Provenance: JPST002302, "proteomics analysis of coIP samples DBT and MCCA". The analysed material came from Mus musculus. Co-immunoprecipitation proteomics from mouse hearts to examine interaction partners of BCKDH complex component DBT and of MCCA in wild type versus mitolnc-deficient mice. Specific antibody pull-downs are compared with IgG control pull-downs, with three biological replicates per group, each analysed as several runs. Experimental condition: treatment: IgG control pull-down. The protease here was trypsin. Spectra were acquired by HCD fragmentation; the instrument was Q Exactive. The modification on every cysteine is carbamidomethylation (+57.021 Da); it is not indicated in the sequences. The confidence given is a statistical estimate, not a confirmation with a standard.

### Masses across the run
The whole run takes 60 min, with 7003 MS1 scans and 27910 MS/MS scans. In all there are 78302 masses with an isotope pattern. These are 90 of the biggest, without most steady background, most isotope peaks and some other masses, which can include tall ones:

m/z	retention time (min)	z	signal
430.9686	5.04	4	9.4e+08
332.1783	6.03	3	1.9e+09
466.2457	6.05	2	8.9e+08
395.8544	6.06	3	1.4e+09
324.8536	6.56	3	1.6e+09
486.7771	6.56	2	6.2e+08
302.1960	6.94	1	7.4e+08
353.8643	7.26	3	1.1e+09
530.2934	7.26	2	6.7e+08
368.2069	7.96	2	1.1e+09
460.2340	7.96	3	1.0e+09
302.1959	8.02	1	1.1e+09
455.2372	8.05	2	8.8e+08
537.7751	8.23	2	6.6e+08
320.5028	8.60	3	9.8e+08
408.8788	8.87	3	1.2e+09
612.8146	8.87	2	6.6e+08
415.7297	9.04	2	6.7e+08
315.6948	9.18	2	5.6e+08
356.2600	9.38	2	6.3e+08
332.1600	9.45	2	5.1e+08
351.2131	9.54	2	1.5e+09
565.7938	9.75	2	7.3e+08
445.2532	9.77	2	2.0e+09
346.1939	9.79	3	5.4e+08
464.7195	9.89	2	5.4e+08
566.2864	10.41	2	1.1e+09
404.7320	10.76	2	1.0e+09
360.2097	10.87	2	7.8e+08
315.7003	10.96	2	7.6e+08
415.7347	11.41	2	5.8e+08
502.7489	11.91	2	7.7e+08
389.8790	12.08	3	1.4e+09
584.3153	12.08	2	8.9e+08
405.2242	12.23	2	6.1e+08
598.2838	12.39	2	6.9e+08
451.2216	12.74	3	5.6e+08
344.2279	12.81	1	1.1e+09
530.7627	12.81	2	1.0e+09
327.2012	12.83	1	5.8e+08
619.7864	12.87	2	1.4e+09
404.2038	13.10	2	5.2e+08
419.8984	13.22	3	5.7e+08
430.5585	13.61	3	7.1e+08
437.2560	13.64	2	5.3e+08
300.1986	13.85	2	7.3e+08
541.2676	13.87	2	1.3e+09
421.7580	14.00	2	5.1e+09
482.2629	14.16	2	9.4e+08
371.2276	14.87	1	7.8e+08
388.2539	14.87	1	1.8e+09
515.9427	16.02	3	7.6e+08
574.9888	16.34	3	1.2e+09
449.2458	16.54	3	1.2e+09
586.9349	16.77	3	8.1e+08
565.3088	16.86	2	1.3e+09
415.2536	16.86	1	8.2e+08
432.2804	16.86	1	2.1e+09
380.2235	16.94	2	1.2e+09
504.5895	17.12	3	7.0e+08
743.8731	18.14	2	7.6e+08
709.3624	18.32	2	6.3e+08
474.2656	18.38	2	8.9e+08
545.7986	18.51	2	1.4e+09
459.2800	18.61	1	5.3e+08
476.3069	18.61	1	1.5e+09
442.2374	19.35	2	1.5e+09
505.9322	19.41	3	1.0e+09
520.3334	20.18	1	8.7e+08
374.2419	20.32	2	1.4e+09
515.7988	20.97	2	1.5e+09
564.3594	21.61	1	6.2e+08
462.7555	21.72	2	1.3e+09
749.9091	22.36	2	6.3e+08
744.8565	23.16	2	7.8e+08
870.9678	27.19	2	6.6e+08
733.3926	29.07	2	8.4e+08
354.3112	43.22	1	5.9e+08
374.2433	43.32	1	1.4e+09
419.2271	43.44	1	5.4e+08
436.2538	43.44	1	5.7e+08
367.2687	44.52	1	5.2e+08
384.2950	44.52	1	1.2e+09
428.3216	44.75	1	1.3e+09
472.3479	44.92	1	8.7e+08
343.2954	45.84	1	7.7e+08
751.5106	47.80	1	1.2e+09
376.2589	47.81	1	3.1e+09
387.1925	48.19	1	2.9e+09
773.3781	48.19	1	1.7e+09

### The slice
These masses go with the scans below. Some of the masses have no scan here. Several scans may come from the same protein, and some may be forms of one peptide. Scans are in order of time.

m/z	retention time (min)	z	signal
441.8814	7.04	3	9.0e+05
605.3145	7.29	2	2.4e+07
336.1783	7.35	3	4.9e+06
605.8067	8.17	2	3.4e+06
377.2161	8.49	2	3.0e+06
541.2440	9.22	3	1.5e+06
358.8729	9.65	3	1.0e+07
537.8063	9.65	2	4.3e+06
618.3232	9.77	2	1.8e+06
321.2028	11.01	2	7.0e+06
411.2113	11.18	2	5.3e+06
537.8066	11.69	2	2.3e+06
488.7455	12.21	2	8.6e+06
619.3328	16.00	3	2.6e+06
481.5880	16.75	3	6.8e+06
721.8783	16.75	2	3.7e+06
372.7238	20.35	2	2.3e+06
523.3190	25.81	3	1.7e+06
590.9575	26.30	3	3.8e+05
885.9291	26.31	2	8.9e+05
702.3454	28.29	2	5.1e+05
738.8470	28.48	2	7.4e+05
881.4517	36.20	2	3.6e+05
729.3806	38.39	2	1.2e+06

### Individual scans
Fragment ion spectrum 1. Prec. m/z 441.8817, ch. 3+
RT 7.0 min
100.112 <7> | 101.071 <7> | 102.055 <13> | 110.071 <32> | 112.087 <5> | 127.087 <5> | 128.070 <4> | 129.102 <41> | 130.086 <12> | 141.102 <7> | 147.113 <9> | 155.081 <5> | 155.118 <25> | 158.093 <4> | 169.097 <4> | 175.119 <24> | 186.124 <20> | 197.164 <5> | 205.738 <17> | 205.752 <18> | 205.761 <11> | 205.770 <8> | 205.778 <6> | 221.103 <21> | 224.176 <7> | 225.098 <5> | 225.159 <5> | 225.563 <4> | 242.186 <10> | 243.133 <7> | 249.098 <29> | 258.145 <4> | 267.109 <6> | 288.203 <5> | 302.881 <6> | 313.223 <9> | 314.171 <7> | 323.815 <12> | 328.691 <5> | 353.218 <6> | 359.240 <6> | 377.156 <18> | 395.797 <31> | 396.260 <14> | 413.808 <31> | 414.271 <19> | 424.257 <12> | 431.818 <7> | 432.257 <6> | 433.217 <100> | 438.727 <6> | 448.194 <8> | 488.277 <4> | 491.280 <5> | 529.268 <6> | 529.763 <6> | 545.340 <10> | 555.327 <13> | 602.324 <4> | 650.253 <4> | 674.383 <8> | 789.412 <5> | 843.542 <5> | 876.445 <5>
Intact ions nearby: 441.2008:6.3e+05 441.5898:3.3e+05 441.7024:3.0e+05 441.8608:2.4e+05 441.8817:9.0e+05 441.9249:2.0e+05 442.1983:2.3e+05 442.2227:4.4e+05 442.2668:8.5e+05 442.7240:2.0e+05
Putative peptide: [Gln->pyro-Glu]-QHQASDEIREK, 99%
Ions assigned: immonium Q at 101.071, immonium E at 102.055, immonium H at 110.071, immonium R-NH3 at 112.087, y1-H2O at 129.102, y1-NH3 at 130.086, y1 at 147.113, a2 at 221.103, b2 at 249.098, y2-H2O at 258.145, y5-H2O^2 at 328.691, b3 at 377.156, y3 at 432.257, y7^2 at 438.727, b4 at 448.194, y9-H2O^2 at 529.268, y9-NH3^2 at 529.763, y4 at 545.340, b6 at 650.253, y5 at 674.383, y6 at 789.412, y7 at 876.445

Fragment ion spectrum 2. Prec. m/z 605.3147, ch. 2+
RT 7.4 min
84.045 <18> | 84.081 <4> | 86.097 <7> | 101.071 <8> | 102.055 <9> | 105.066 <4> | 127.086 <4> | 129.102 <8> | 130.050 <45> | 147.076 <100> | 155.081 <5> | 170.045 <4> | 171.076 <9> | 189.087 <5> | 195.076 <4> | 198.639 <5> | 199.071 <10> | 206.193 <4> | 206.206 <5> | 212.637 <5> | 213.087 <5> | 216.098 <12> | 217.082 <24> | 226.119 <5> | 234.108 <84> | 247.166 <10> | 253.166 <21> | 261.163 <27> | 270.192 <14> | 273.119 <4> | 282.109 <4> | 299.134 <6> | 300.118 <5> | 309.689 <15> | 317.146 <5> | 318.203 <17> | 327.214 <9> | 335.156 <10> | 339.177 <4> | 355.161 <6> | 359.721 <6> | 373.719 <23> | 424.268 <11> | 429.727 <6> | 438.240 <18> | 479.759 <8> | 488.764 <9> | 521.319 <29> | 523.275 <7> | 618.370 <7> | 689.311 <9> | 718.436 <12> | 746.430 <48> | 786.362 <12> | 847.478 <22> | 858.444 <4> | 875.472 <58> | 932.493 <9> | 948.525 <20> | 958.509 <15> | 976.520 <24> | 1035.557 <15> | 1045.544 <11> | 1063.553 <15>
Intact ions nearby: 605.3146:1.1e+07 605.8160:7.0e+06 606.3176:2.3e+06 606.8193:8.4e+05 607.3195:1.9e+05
Putative peptide: LRGPPPQETSQ, 99%
Ions assigned: immonium E-H2O at 84.045, immonium L/I at 86.097, immonium Q at 101.071, immonium E at 102.055, internal GP-CO at 127.086, y1-NH3 at 130.050, y1 at 147.076, internal GP at 155.081, internal TS-H2O at 171.076, internal TS at 189.087, y2-H2O at 216.098, y2-NH3 at 217.082, internal PQ at 226.119, y2 at 234.108, b2-NH3 at 253.166, b5^2 at 261.163, b2 at 270.192, b6^2 at 309.689, y3-H2O at 317.146, b3 at 327.214, y3 at 335.156, internal PQE at 355.161, b7^2 at 373.719, b4 at 424.268, b8-NH3^2 at 429.727, b8^2 at 438.240, b9-H2O^2 at 479.759, b9^2 at 488.764, b5 at 521.319, b10-H2O^2 at 523.275, b6 at 618.370, y6 at 689.311, a7 at 718.436, b7 at 746.430, y7 at 786.362, a8 at 847.478, b8-NH3 at 858.444, b8 at 875.472, a9 at 948.525, b9-H2O at 958.509, b9 at 976.520, a10 at 1035.557, b10-H2O at 1045.544, b10 at 1063.553

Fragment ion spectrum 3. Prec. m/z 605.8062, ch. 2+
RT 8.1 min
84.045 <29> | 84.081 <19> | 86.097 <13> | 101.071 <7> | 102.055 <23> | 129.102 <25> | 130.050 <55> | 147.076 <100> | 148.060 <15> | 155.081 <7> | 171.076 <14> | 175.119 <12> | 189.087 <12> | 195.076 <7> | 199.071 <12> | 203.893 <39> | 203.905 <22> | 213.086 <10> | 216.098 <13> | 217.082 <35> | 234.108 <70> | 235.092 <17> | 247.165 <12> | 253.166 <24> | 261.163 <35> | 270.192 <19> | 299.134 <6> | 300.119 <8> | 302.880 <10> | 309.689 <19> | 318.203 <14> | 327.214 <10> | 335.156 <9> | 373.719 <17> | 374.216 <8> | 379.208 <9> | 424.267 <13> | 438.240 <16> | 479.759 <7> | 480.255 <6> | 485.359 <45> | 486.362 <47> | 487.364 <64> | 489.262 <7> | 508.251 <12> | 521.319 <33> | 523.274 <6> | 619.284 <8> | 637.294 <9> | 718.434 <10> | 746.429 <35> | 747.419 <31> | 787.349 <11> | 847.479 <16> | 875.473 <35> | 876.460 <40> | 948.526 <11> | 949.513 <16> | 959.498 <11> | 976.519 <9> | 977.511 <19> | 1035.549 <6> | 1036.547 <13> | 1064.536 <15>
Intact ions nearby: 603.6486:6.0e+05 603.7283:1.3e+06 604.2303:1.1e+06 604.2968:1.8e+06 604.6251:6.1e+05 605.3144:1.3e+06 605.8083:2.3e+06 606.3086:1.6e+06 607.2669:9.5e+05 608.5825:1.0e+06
Compared with scan 2, the neutral mass is about 0.98 Da heavier. Shared peaks include that scan's b3, b4, b5, b5^2, b6^2, y1, y2 and y3. Shifted by that mass, divided by the ion's charge: scan 2's b7 to 747.419, b7^2 to 374.216, b8 to 876.460, b9 to 977.511, b9^2 to 489.262.
Putative peptide: LRGPPPQ[Deamidated]ETSQ, 90%
Ions assigned: immonium E-H2O at 84.045, immonium L/I at 86.097, immonium Q at 101.071, immonium E at 102.055, y1-NH3 at 130.050, y1 at 147.076, internal GP at 155.081, internal TS-H2O at 171.076, internal TS at 189.087, y2-H2O at 216.098, y2-NH3 at 217.082, y2 at 234.108, b2-NH3 at 253.166, b5^2 at 261.163, b2 at 270.192, b6^2 at 309.689, b3 at 327.214, y3 at 335.156, b7^2 at 374.216, b4 at 424.267, b9-H2O^2 at 480.255, b9^2 at 489.262, b5 at 521.319, b7 at 747.419, y7 at 787.349, b8 at 876.460, a9 at 949.513, b9-H2O at 959.498, b9 at 977.511, a10 at 1036.547, b10 at 1064.536

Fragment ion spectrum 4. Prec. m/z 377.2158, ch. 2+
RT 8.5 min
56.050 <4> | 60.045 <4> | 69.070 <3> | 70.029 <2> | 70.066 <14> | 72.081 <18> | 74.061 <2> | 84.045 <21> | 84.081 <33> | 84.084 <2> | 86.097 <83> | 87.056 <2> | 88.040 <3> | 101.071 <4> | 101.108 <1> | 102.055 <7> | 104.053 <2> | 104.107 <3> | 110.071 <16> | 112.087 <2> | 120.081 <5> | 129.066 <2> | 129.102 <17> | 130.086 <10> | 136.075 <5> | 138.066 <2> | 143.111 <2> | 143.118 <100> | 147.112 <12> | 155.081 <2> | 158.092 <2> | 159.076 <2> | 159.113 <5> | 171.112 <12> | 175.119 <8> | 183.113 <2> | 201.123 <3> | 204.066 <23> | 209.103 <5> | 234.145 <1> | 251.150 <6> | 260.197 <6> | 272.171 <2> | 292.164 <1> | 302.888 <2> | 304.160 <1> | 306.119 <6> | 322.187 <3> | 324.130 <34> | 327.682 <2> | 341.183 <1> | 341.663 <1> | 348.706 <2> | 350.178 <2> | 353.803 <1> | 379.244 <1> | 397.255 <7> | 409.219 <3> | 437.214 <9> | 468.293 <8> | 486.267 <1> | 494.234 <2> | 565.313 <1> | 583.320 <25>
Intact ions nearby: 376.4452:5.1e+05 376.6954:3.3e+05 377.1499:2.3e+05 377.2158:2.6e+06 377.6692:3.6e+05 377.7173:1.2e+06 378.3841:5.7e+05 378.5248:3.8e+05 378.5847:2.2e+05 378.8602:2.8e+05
Putative peptide: GLDAHLK, 99%
Ions assigned: immonium K-NH3 at 84.081, immonium L/I at 86.097, immonium D at 88.040, immonium K at 101.108, immonium H at 110.071, y1-H2O at 129.102, y1-NH3 at 130.086, a2 at 143.118, y1 at 147.112, b2 at 171.112, internal AH at 209.103, internal HL at 251.150, y2 at 260.197, y5^2 at 292.164, b6^2 at 304.160, internal AHL at 322.187, internal DAH at 324.130, y6^2 at 348.706, y3-H2O at 379.244, y3 at 397.255, internal LDAH at 437.214, y4 at 468.293, b5 at 494.234, y5-H2O at 565.313, y5 at 583.320

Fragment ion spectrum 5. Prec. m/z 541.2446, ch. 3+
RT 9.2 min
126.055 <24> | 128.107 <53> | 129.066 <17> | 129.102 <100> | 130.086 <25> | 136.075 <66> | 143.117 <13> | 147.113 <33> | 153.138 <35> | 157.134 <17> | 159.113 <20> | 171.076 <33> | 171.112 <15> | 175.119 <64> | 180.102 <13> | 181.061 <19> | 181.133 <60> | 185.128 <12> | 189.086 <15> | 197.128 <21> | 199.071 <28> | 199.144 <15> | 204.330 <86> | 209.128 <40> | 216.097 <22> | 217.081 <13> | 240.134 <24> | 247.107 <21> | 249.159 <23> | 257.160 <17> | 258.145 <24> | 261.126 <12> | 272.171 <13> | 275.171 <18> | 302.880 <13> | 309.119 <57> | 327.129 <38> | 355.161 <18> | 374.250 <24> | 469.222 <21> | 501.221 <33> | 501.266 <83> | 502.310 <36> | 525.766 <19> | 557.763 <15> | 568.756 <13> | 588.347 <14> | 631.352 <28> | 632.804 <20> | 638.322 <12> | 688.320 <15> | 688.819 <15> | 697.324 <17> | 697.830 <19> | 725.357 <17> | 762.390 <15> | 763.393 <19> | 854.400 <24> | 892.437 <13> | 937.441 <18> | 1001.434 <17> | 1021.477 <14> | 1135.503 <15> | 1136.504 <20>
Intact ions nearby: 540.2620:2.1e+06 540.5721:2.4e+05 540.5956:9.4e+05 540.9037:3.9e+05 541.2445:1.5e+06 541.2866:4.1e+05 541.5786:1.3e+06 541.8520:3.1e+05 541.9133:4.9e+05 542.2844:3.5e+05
Putative peptide: ESQYLM[Oxidation]ESHPEQK, 99%
Ions assigned: y1-H2O at 129.102, y1-NH3 at 130.086, immonium Y at 136.075, y1 at 147.113, a2 at 189.086, b2-H2O at 199.071, b2 at 217.081, y2-H2O at 257.160, y2-NH3 at 258.145, y2 at 275.171, b3-H2O at 327.129, internal PEQ at 355.161, y11^3 at 469.222, y8^2 at 501.221, y4 at 501.266, y9-CH4SO^2 at 525.766, y9^2 at 557.763, y5 at 638.322, y6 at 725.357, y7 at 854.400, y8-CH4SO at 937.441, y8 at 1001.434

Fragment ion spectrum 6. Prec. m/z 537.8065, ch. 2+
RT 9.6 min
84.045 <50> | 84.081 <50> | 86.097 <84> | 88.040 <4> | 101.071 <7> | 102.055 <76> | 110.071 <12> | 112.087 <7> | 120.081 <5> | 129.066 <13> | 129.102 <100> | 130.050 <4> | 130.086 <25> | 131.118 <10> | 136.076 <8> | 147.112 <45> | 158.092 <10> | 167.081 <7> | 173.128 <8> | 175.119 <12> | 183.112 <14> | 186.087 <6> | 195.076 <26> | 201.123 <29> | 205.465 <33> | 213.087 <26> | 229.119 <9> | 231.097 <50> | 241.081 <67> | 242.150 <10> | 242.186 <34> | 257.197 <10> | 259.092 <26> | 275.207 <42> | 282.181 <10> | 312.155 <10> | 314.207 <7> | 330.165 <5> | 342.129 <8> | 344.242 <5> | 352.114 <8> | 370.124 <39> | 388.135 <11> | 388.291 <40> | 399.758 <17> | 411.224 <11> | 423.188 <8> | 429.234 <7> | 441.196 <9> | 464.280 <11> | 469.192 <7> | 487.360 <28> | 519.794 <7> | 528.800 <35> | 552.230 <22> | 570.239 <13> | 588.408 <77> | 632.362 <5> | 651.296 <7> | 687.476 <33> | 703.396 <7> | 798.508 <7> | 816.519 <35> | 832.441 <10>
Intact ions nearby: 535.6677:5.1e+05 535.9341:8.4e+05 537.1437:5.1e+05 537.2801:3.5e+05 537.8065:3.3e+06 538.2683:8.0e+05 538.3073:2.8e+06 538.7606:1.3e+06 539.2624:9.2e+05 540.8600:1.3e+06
Putative peptide: [Acetyl]-SEEVTVIKK, 85%
Ions assigned: immonium E-H2O at 84.045, immonium K-NH3 at 84.081, immonium L/I at 86.097, a1 at 102.055, y1-H2O at 129.102, b1 at 130.050, y1-NH3 at 130.086, y1 at 147.112, internal VT-CO at 173.128, internal VT-H2O at 183.112, internal VT at 201.123, internal EV at 229.119, a2 at 231.097, b2-H2O at 241.081, internal IK at 242.186, y2-H2O at 257.197, b2 at 259.092, y2 at 275.207, internal EVT-H2O at 312.155, internal TVI at 314.207, internal EVT at 330.165, y6^2 at 344.242, b3-H2O at 370.124, b3 at 388.135, y3 at 388.291, y7-H2O^2 at 399.758, internal EVTV at 429.234, y8-H2O^2 at 464.280, b4-H2O at 469.192, y4 at 487.360, prec-H2O^2 at 528.800, b5-H2O at 570.239, y5 at 588.408, y6 at 687.476, y7-H2O at 798.508, y7 at 816.519

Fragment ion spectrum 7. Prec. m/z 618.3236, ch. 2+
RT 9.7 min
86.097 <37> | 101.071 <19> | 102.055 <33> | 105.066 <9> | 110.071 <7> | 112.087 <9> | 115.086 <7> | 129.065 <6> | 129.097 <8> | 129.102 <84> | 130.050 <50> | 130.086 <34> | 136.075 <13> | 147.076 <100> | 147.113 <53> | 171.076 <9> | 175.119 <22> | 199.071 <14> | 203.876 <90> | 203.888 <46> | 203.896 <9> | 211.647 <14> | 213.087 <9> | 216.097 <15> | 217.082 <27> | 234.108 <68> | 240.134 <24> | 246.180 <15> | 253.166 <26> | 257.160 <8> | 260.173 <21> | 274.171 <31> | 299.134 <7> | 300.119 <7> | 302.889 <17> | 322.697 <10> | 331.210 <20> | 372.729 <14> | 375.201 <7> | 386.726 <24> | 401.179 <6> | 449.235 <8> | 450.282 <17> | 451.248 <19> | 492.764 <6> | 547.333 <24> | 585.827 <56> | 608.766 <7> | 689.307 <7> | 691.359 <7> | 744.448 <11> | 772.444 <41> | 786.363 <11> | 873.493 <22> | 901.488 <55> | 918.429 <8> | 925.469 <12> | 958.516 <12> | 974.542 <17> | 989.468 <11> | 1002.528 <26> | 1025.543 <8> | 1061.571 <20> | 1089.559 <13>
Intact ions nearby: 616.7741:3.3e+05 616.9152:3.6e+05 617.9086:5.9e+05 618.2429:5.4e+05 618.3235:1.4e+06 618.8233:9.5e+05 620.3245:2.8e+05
Compared with scan 2, the neutral mass is about 26.02 Da heavier. Recurring here: that scan's y1, y2, y6 and y7. Shifted by that mass, divided by the ion's charge: that scan's b4 to 450.282, b5 to 547.333, b5^2 to 274.171, b6^2 to 322.697, b7 to 772.444.
Putative peptide: [Delta:H(2)C(2)]-LRGPPPQETSQ, 55%
Ions assigned: immonium L/I at 86.097, immonium Q at 101.071, immonium E at 102.055, immonium R-NH3 at 112.087, y1-H2O at 129.065, y1-NH3 at 130.050, y1 at 147.076, y2-H2O at 216.097, y2-NH3 at 217.082, y2 at 234.108, b5^2 at 274.171, b6^2 at 322.697, b7^2 at 386.726, b4 at 450.282, b8^2 at 451.248, b9-H2O^2 at 492.764, b5 at 547.333, y6 at 689.307, a7 at 744.448, b7 at 772.444, y7 at 786.363, a8 at 873.493, b8 at 901.488, a9 at 974.542, b9 at 1002.528, a10 at 1061.571, b10 at 1089.559

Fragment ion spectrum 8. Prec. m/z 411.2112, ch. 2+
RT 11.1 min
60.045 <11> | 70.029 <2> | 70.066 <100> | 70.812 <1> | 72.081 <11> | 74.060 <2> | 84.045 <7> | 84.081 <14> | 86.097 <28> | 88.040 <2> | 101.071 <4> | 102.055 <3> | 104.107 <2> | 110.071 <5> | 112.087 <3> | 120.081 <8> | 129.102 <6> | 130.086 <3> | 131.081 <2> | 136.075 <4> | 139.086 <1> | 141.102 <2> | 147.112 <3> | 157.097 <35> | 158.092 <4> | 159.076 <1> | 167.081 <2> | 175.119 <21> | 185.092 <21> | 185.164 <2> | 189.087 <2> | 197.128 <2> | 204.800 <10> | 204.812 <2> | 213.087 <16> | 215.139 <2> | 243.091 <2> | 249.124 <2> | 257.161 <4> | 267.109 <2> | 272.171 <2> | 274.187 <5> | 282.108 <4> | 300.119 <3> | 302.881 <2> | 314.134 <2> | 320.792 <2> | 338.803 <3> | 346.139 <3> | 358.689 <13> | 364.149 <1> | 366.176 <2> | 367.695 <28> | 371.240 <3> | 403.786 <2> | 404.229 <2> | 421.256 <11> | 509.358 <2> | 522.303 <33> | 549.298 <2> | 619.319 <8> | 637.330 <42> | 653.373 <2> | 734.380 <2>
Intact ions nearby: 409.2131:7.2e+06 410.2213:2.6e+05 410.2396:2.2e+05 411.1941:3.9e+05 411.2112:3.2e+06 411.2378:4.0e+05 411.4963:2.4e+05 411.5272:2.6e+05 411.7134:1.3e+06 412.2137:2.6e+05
Putative peptide: SPDTFVR, 99%
Ions assigned: a1 at 60.045, immonium P at 70.066, immonium V at 72.081, immonium T at 74.060, immonium D at 88.040, immonium R-NH3 at 112.087, immonium F at 120.081, a2 at 157.097, y1-NH3 at 158.092, b2-H2O at 167.081, y1 at 175.119, b2 at 185.092, internal PD at 213.087, internal TF at 249.124, y2-NH3 at 257.161, y2 at 274.187, b3-H2O at 282.108, b3 at 300.119, internal PDT at 314.134, internal DTF-H2O at 346.139, y6-H2O^2 at 358.689, internal DTF at 364.149, y6^2 at 367.695, y3-NH3 at 404.229, y3 at 421.256, y4 at 522.303, y5-H2O at 619.319, y5 at 637.330, y6 at 734.380

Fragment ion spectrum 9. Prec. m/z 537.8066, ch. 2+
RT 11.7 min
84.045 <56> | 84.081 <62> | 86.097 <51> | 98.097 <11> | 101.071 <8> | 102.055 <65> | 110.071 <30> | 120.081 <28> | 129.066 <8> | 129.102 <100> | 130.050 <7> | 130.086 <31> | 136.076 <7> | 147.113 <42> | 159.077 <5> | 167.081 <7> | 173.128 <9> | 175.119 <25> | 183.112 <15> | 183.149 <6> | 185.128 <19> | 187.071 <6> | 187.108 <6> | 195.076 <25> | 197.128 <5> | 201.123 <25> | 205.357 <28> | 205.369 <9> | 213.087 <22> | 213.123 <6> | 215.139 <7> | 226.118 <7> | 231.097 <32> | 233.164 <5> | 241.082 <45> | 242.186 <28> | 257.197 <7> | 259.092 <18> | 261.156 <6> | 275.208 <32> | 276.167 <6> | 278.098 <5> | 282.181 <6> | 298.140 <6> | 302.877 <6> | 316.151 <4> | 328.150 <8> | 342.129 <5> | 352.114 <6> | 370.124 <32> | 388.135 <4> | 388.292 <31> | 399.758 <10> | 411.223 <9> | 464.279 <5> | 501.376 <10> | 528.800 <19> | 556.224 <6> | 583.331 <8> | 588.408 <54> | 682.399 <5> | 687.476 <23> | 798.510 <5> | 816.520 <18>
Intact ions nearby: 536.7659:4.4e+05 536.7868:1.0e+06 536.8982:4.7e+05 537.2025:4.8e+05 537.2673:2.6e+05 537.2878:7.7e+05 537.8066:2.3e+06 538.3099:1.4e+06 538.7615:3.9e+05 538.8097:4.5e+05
Same precursor as scan 6, but 2 min later. The peaks in common include scan 6's b2, b3, y1, y2, y3, y5, y6 and y7.
Putative peptide: [Acetyl]-SEEVTVIKK, 85%
Ions assigned: immonium E-H2O at 84.045, immonium K-NH3 at 84.081, immonium L/I at 86.097, a1 at 102.055, y1-H2O at 129.102, b1 at 130.050, y1-NH3 at 130.086, y1 at 147.113, internal VT-CO at 173.128, internal VT-H2O at 183.112, internal VT at 201.123, a2 at 231.097, b2-H2O at 241.082, internal IK at 242.186, y2-H2O at 257.197, b2 at 259.092, y2 at 275.208, b3-H2O at 370.124, b3 at 388.135, y3 at 388.292, y7-H2O^2 at 399.758, y8-H2O^2 at 464.279, prec-H2O^2 at 528.800, y5 at 588.408, y6 at 687.476, y7-H2O at 798.510, y7 at 816.520

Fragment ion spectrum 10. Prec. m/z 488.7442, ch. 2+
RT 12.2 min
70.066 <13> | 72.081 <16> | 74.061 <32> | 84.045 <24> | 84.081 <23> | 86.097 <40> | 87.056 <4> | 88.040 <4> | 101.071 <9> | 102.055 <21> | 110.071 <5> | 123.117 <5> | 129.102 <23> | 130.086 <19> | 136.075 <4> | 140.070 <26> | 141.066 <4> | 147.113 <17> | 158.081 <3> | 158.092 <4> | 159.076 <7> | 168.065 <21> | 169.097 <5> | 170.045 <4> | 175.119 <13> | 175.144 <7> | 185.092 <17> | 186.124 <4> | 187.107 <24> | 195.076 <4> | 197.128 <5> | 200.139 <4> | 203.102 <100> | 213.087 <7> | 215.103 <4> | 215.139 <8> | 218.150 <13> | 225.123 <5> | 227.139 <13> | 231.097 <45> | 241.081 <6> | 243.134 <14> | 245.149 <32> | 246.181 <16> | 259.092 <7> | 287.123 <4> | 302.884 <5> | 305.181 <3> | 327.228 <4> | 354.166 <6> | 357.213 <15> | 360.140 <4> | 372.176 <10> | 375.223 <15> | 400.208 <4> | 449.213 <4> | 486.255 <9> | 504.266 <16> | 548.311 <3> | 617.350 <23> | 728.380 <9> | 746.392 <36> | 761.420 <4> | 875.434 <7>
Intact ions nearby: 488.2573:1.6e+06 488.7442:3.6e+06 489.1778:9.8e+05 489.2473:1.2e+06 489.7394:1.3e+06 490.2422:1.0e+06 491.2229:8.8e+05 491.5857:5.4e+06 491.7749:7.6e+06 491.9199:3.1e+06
Putative peptide: TEELQ[Deamidated]DLK, 99%
Ions assigned: a1 at 74.061, immonium E-H2O at 84.045, immonium K-NH3 at 84.081, immonium L/I at 86.097, immonium D at 88.040, immonium E at 102.055, y1-H2O at 129.102, y1-NH3 at 130.086, y1 at 147.113, a2 at 203.102, b2-H2O at 213.087, internal EL-CO at 215.139, internal EL-H2O at 225.123, b2 at 231.097, internal EE-H2O at 241.081, internal EL at 243.134, internal EE at 259.092, internal EEL-H2O at 354.166, y3-H2O at 357.213, b3 at 360.140, internal EEL at 372.176, y3 at 375.223, y4-H2O at 486.255, y4 at 504.266, y5 at 617.350, y6-H2O at 728.380, y6 at 746.392, y7 at 875.434

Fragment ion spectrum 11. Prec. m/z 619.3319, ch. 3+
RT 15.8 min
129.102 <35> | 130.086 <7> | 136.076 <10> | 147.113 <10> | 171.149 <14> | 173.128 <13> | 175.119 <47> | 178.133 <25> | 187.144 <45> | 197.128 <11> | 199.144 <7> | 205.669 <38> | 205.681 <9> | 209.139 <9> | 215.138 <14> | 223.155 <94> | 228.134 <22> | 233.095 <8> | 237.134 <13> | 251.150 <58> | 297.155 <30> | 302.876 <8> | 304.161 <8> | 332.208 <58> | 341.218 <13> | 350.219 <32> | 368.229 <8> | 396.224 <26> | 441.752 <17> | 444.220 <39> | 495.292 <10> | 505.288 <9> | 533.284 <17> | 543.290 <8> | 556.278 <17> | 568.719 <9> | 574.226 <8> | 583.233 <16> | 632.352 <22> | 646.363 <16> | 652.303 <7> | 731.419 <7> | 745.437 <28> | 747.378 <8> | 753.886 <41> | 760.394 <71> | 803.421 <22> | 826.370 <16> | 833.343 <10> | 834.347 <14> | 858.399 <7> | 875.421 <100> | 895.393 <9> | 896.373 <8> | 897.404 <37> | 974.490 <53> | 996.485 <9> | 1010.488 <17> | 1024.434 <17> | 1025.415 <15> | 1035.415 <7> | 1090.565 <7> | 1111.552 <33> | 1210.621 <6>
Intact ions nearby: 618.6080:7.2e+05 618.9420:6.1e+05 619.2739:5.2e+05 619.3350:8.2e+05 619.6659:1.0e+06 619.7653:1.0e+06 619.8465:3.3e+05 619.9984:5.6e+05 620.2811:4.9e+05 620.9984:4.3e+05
Putative peptide: HIVPAQVHVN[Deamidated]GGALASER, 99%
Ions assigned: y1 at 175.119, internal VP at 197.128, internal VH-CO at 209.139, a2 at 223.155, internal QV at 228.134, internal VH at 237.134, b2 at 251.150, internal PAQ at 297.155, y2 at 304.161, b3-H2O at 332.208, b3 at 350.219, internal VPAQ at 396.224, b8^2 at 441.752, y4-H2O at 444.220, internal PAQVH at 533.284, y11^2 at 556.278, internal PAQVHV at 632.352, b6 at 646.363, b7 at 745.437, y15^2 at 753.886, y8 at 760.394, y16^2 at 803.421, y9-NH3 at 858.399, y9 at 875.421, y10 at 974.490, y11 at 1111.552, b12 at 1210.621

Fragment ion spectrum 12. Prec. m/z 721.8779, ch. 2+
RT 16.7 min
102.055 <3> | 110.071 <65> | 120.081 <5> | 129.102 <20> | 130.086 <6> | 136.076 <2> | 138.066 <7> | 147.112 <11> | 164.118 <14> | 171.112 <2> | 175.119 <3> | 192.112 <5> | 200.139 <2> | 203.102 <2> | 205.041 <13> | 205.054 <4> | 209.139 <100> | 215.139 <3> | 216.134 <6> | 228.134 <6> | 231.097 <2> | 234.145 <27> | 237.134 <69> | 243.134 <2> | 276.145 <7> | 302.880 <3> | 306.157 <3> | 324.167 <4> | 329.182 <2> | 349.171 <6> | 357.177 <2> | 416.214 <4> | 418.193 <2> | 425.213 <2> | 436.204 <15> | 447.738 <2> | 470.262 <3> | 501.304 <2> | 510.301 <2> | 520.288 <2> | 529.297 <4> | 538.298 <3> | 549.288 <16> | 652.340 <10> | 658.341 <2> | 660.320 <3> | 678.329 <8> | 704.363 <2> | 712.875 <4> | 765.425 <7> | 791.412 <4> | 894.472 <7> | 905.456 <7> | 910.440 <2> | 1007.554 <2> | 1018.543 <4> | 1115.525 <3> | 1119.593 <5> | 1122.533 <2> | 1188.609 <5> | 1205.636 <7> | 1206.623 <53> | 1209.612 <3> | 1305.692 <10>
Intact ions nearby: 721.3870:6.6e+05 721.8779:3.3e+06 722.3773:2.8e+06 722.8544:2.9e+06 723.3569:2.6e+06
Putative peptide: HVSTHQYLSGVSK, 90%
Ions assigned: immonium H at 110.071, y1-H2O at 129.102, y1-NH3 at 130.086, immonium Y at 136.076, y1 at 147.112, a2 at 209.139, y2-H2O at 216.134, y2 at 234.145, b2 at 237.134, b3-H2O at 306.157, b3 at 324.167, b7-H2O^2 at 418.193, b4 at 425.213, prec-H2O^2 at 712.875, y9 at 1018.543, y10 at 1119.593, y11-H2O at 1188.609, y11 at 1206.623, b11 at 1209.612, y12 at 1305.692

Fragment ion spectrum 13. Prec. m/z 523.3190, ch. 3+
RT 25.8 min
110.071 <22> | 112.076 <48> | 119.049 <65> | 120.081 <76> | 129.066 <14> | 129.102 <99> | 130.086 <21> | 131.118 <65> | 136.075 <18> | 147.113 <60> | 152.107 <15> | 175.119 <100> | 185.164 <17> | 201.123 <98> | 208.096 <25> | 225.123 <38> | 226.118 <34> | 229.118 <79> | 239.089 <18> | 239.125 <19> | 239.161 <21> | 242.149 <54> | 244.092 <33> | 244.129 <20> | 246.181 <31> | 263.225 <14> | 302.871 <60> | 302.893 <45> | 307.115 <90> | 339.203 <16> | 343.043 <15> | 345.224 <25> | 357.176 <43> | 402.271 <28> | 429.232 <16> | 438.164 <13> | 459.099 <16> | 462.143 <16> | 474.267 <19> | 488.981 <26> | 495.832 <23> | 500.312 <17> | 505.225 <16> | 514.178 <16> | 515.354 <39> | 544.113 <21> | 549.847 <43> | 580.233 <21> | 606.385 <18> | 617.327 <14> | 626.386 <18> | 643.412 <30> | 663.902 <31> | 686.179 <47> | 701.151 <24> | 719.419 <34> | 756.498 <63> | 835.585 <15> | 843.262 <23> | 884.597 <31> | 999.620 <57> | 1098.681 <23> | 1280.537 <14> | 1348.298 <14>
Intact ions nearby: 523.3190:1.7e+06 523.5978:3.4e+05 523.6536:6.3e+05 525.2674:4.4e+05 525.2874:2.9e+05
Putative peptide: LQDLVDKLQVK[Acetyl]VK, 99%
Ions assigned: y1-H2O at 129.102, y1-NH3 at 130.086, y1 at 147.113, b2-NH3 at 225.123, b2 at 242.149, y2 at 246.181, b3 at 357.176, y8^2 at 500.312, y4 at 515.354, y9^2 at 549.847, y10^2 at 606.385, y5-NH3 at 626.386, y5 at 643.412, y11^2 at 663.902, y12-NH3^2 at 719.419, y6 at 756.498, y7 at 884.597, y8 at 999.620, y9 at 1098.681

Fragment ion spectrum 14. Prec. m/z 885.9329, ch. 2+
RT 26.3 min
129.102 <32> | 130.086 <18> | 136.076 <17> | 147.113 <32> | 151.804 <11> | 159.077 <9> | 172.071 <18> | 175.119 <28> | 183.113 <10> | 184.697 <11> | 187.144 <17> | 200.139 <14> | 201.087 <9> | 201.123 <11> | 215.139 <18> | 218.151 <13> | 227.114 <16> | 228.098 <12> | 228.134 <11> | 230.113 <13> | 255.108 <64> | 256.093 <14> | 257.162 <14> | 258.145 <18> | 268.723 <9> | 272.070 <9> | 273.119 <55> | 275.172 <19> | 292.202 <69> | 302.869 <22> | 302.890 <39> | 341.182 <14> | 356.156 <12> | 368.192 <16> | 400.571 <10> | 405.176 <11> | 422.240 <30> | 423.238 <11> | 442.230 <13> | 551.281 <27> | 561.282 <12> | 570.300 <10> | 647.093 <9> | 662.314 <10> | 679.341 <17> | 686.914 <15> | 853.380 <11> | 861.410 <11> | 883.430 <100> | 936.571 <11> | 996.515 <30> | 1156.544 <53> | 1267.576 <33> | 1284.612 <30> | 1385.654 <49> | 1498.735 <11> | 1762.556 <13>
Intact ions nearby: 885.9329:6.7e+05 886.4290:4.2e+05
Putative peptide: GNTLTQCLGFQEFQK, 90%
Ions assigned: y1-H2O at 129.102, y1-NH3 at 130.086, y1 at 147.113, b2 at 172.071, internal TL-CO at 187.144, internal TL at 215.139, internal TQ at 230.113, b3-H2O at 255.108, b3-NH3 at 256.093, y2-H2O at 257.162, y2-NH3 at 258.145, b3 at 273.119, y2 at 275.172, b4-H2O at 368.192, internal FQE at 405.176, y3 at 422.240, y4 at 551.281, y5-NH3 at 662.314, y5 at 679.341, y7 at 883.430, y8 at 996.515, y9 at 1156.544, y10-NH3 at 1267.576, y10 at 1284.612, y11 at 1385.654, y12 at 1498.735

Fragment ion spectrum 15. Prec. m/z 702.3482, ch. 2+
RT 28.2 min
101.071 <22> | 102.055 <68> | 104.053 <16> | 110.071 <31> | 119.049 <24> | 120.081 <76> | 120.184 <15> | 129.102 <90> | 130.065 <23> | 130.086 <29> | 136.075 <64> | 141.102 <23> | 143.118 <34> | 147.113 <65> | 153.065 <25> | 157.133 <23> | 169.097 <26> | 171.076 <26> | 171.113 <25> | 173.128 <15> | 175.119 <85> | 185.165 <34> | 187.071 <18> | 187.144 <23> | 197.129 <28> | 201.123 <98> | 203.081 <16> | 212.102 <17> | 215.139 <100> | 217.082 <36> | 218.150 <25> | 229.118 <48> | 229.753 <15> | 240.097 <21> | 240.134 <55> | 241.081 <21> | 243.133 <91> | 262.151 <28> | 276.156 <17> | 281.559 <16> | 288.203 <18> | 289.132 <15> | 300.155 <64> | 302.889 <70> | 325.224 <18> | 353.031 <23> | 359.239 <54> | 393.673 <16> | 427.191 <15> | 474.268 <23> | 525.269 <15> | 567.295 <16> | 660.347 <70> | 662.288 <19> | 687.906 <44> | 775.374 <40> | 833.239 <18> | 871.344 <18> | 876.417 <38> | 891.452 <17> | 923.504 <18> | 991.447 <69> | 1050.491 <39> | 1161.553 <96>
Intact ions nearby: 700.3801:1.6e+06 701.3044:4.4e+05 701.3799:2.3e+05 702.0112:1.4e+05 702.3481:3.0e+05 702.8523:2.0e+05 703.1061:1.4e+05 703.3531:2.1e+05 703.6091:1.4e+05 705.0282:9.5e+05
Putative peptide: LEGLDTDWDALR, 90%
Ions assigned: immonium E at 102.055, y1 at 175.119, a2 at 215.139, b2 at 243.133, y2 at 288.203, b3 at 300.155, y3 at 359.239, y4 at 474.268, y5 at 660.347, y6 at 775.374, y7 at 876.417, y8 at 991.447, y10 at 1161.553

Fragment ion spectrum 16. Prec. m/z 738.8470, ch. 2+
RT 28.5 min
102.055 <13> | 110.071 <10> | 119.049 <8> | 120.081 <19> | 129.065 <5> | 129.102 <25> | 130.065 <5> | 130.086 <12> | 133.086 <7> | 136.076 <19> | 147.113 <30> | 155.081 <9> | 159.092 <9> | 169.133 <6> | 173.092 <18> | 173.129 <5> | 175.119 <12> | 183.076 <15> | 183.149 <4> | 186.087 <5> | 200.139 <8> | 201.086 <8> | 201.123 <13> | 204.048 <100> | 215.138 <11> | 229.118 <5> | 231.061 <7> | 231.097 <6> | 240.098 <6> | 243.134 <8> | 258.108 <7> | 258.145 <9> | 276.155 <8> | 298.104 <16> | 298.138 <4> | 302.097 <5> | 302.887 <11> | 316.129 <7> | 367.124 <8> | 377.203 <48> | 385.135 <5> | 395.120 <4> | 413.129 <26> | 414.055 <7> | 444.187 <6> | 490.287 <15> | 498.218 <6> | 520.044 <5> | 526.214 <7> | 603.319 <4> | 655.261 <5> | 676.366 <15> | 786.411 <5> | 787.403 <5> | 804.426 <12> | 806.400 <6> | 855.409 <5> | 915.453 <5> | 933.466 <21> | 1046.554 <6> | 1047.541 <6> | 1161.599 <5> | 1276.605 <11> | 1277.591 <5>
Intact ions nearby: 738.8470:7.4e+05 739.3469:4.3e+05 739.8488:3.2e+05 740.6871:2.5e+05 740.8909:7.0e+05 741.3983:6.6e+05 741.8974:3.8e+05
Putative peptide: EADDLEQWITEK, 99%
Ions assigned: a1 at 102.055, y1-H2O at 129.102, y1-NH3 at 130.086, y1 at 147.113, immonium W at 159.092, a2 at 173.092, b2-H2O at 183.076, b2 at 201.086, internal DL-CO at 201.123, internal IT at 215.138, internal DL at 229.118, internal DD at 231.061, internal TE at 231.097, internal EQ-H2O at 240.098, internal LE at 243.134, internal EQ at 258.108, y2-H2O at 258.145, y2 at 276.155, b3-H2O at 298.104, internal ADD at 302.097, y3 at 377.203, b4-H2O at 413.129, internal EQW at 444.187, y4 at 490.287, b5-H2O at 526.214, b6-H2O at 655.261, y5 at 676.366, y6-H2O at 786.411, y6-NH3 at 787.403, y6 at 804.426, y7-H2O at 915.453, y7 at 933.466, y8 at 1046.554, y10 at 1276.605

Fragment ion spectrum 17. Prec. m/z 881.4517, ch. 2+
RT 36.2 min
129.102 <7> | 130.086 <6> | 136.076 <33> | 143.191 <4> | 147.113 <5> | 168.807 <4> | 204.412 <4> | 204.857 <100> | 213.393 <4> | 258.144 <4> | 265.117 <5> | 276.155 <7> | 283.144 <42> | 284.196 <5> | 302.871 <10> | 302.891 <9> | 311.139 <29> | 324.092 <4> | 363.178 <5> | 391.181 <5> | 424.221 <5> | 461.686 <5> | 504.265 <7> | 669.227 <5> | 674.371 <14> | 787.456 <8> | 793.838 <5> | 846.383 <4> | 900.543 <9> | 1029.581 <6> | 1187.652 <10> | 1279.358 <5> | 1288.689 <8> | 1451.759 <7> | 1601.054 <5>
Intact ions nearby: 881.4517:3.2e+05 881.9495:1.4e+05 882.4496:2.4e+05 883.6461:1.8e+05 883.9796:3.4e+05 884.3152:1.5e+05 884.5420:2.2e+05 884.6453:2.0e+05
Putative peptide: YFYTGTEILGLIDEK, 99%
Ions assigned: y1-H2O at 129.102, y1-NH3 at 130.086, immonium Y at 136.076, y1 at 147.113, y2-H2O at 258.144, internal YT at 265.117, y2 at 276.155, a2 at 283.144, internal ILG at 284.196, b2 at 311.139, y3 at 391.181, y4 at 504.265, y6 at 674.371, y7 at 787.456, y8 at 900.543, y9 at 1029.581, y11 at 1187.652, y12 at 1288.689, y13 at 1451.759

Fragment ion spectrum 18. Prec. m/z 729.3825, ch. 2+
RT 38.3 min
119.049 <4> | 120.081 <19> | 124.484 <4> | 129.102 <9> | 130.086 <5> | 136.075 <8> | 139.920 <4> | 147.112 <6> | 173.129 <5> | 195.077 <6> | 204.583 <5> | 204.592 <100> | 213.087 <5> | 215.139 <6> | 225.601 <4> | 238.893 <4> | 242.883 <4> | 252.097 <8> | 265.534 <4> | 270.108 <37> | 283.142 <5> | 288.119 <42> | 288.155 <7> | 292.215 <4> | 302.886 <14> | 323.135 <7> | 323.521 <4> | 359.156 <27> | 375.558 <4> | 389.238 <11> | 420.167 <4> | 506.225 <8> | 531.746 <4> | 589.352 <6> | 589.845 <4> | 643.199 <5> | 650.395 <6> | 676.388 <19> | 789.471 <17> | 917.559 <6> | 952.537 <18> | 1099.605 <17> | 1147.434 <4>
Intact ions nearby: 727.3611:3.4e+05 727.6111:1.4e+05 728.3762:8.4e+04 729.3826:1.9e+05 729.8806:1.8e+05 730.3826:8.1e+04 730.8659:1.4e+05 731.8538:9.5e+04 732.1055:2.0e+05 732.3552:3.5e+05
Putative peptide: [Acetyl]-STGAFYISSLLEK, 99%
Ions assigned: immonium F at 120.081, y1-H2O at 129.102, y1-NH3 at 130.086, immonium Y at 136.075, y1 at 147.112, b2-H2O at 213.087, b3-H2O at 270.108, b3 at 288.119, internal ISS at 288.155, b4 at 359.156, y3 at 389.238, b5 at 506.225, y5 at 589.352, y6 at 676.388, y7 at 789.471, y8 at 952.537, y9 at 1099.605

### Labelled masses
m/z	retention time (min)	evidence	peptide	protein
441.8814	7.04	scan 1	[Gln->pyro-Glu]-QHQASDEIREK	Sptb
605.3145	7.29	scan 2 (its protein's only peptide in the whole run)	LRGPPPQETSQ	Myh11 (rests on one peptide)
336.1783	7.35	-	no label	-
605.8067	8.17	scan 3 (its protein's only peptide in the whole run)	LRGPPPQ[Deamidated]ETSQ	Myh11 (rests on one peptide)
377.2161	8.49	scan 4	GLDAHLK	Sptb
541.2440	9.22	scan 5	ESQYLM[Oxidation]ESHPEQK	Sptb
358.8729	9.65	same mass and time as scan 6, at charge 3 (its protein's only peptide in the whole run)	[Acetyl]-SEEVTVIKK	Galnt5 (rests on one peptide)
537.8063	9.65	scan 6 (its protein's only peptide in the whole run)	[Acetyl]-SEEVTVIKK	Galnt5 (rests on one peptide)
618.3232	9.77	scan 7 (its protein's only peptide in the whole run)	[Delta:H(2)C(2)]-LRGPPPQETSQ (uncertain)	Myh11, if the peptide is right (rests on one peptide)
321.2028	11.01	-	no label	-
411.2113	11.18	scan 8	SPDTFVR	Etfa
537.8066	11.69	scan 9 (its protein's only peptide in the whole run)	[Acetyl]-SEEVTVIKK	Galnt5 (rests on one peptide)
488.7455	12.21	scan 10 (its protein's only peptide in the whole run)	TEELQ[Deamidated]DLK	Irag1 (rests on one peptide)
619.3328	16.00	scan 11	HIVPAQVHVN[Deamidated]GGALASER	Tns1
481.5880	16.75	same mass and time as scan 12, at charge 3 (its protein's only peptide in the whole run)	HVSTHQYLSGVSK	Myo3a (rests on one peptide)
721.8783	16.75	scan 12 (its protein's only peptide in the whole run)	HVSTHQYLSGVSK	Myo3a (rests on one peptide)
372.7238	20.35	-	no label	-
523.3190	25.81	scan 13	LQDLVDKLQVK[Acetyl]VK	Myh3
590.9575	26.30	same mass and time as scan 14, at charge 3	GNTLTQCLGFQEFQK	Sptb
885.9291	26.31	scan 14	GNTLTQCLGFQEFQK	Sptb
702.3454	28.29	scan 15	LEGLDTDWDALR	Sptb
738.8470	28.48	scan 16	EADDLEQWITEK	Sptb
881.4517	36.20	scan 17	YFYTGTEILGLIDEK	Sptb
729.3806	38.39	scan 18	[Acetyl]-STGAFYISSLLEK	Cand2

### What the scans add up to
- Scans 1, 4, 5, 14, 15, 16 and 17: 7 peptides of Spectrin beta chain, erythrocytic (Sptb, P15508). These scans cover residues 680-686, 1009-1021, 1135-1146, 1153-1167, 1690-1701, 1793-1807 and 1964-1974 of its 2128 residues.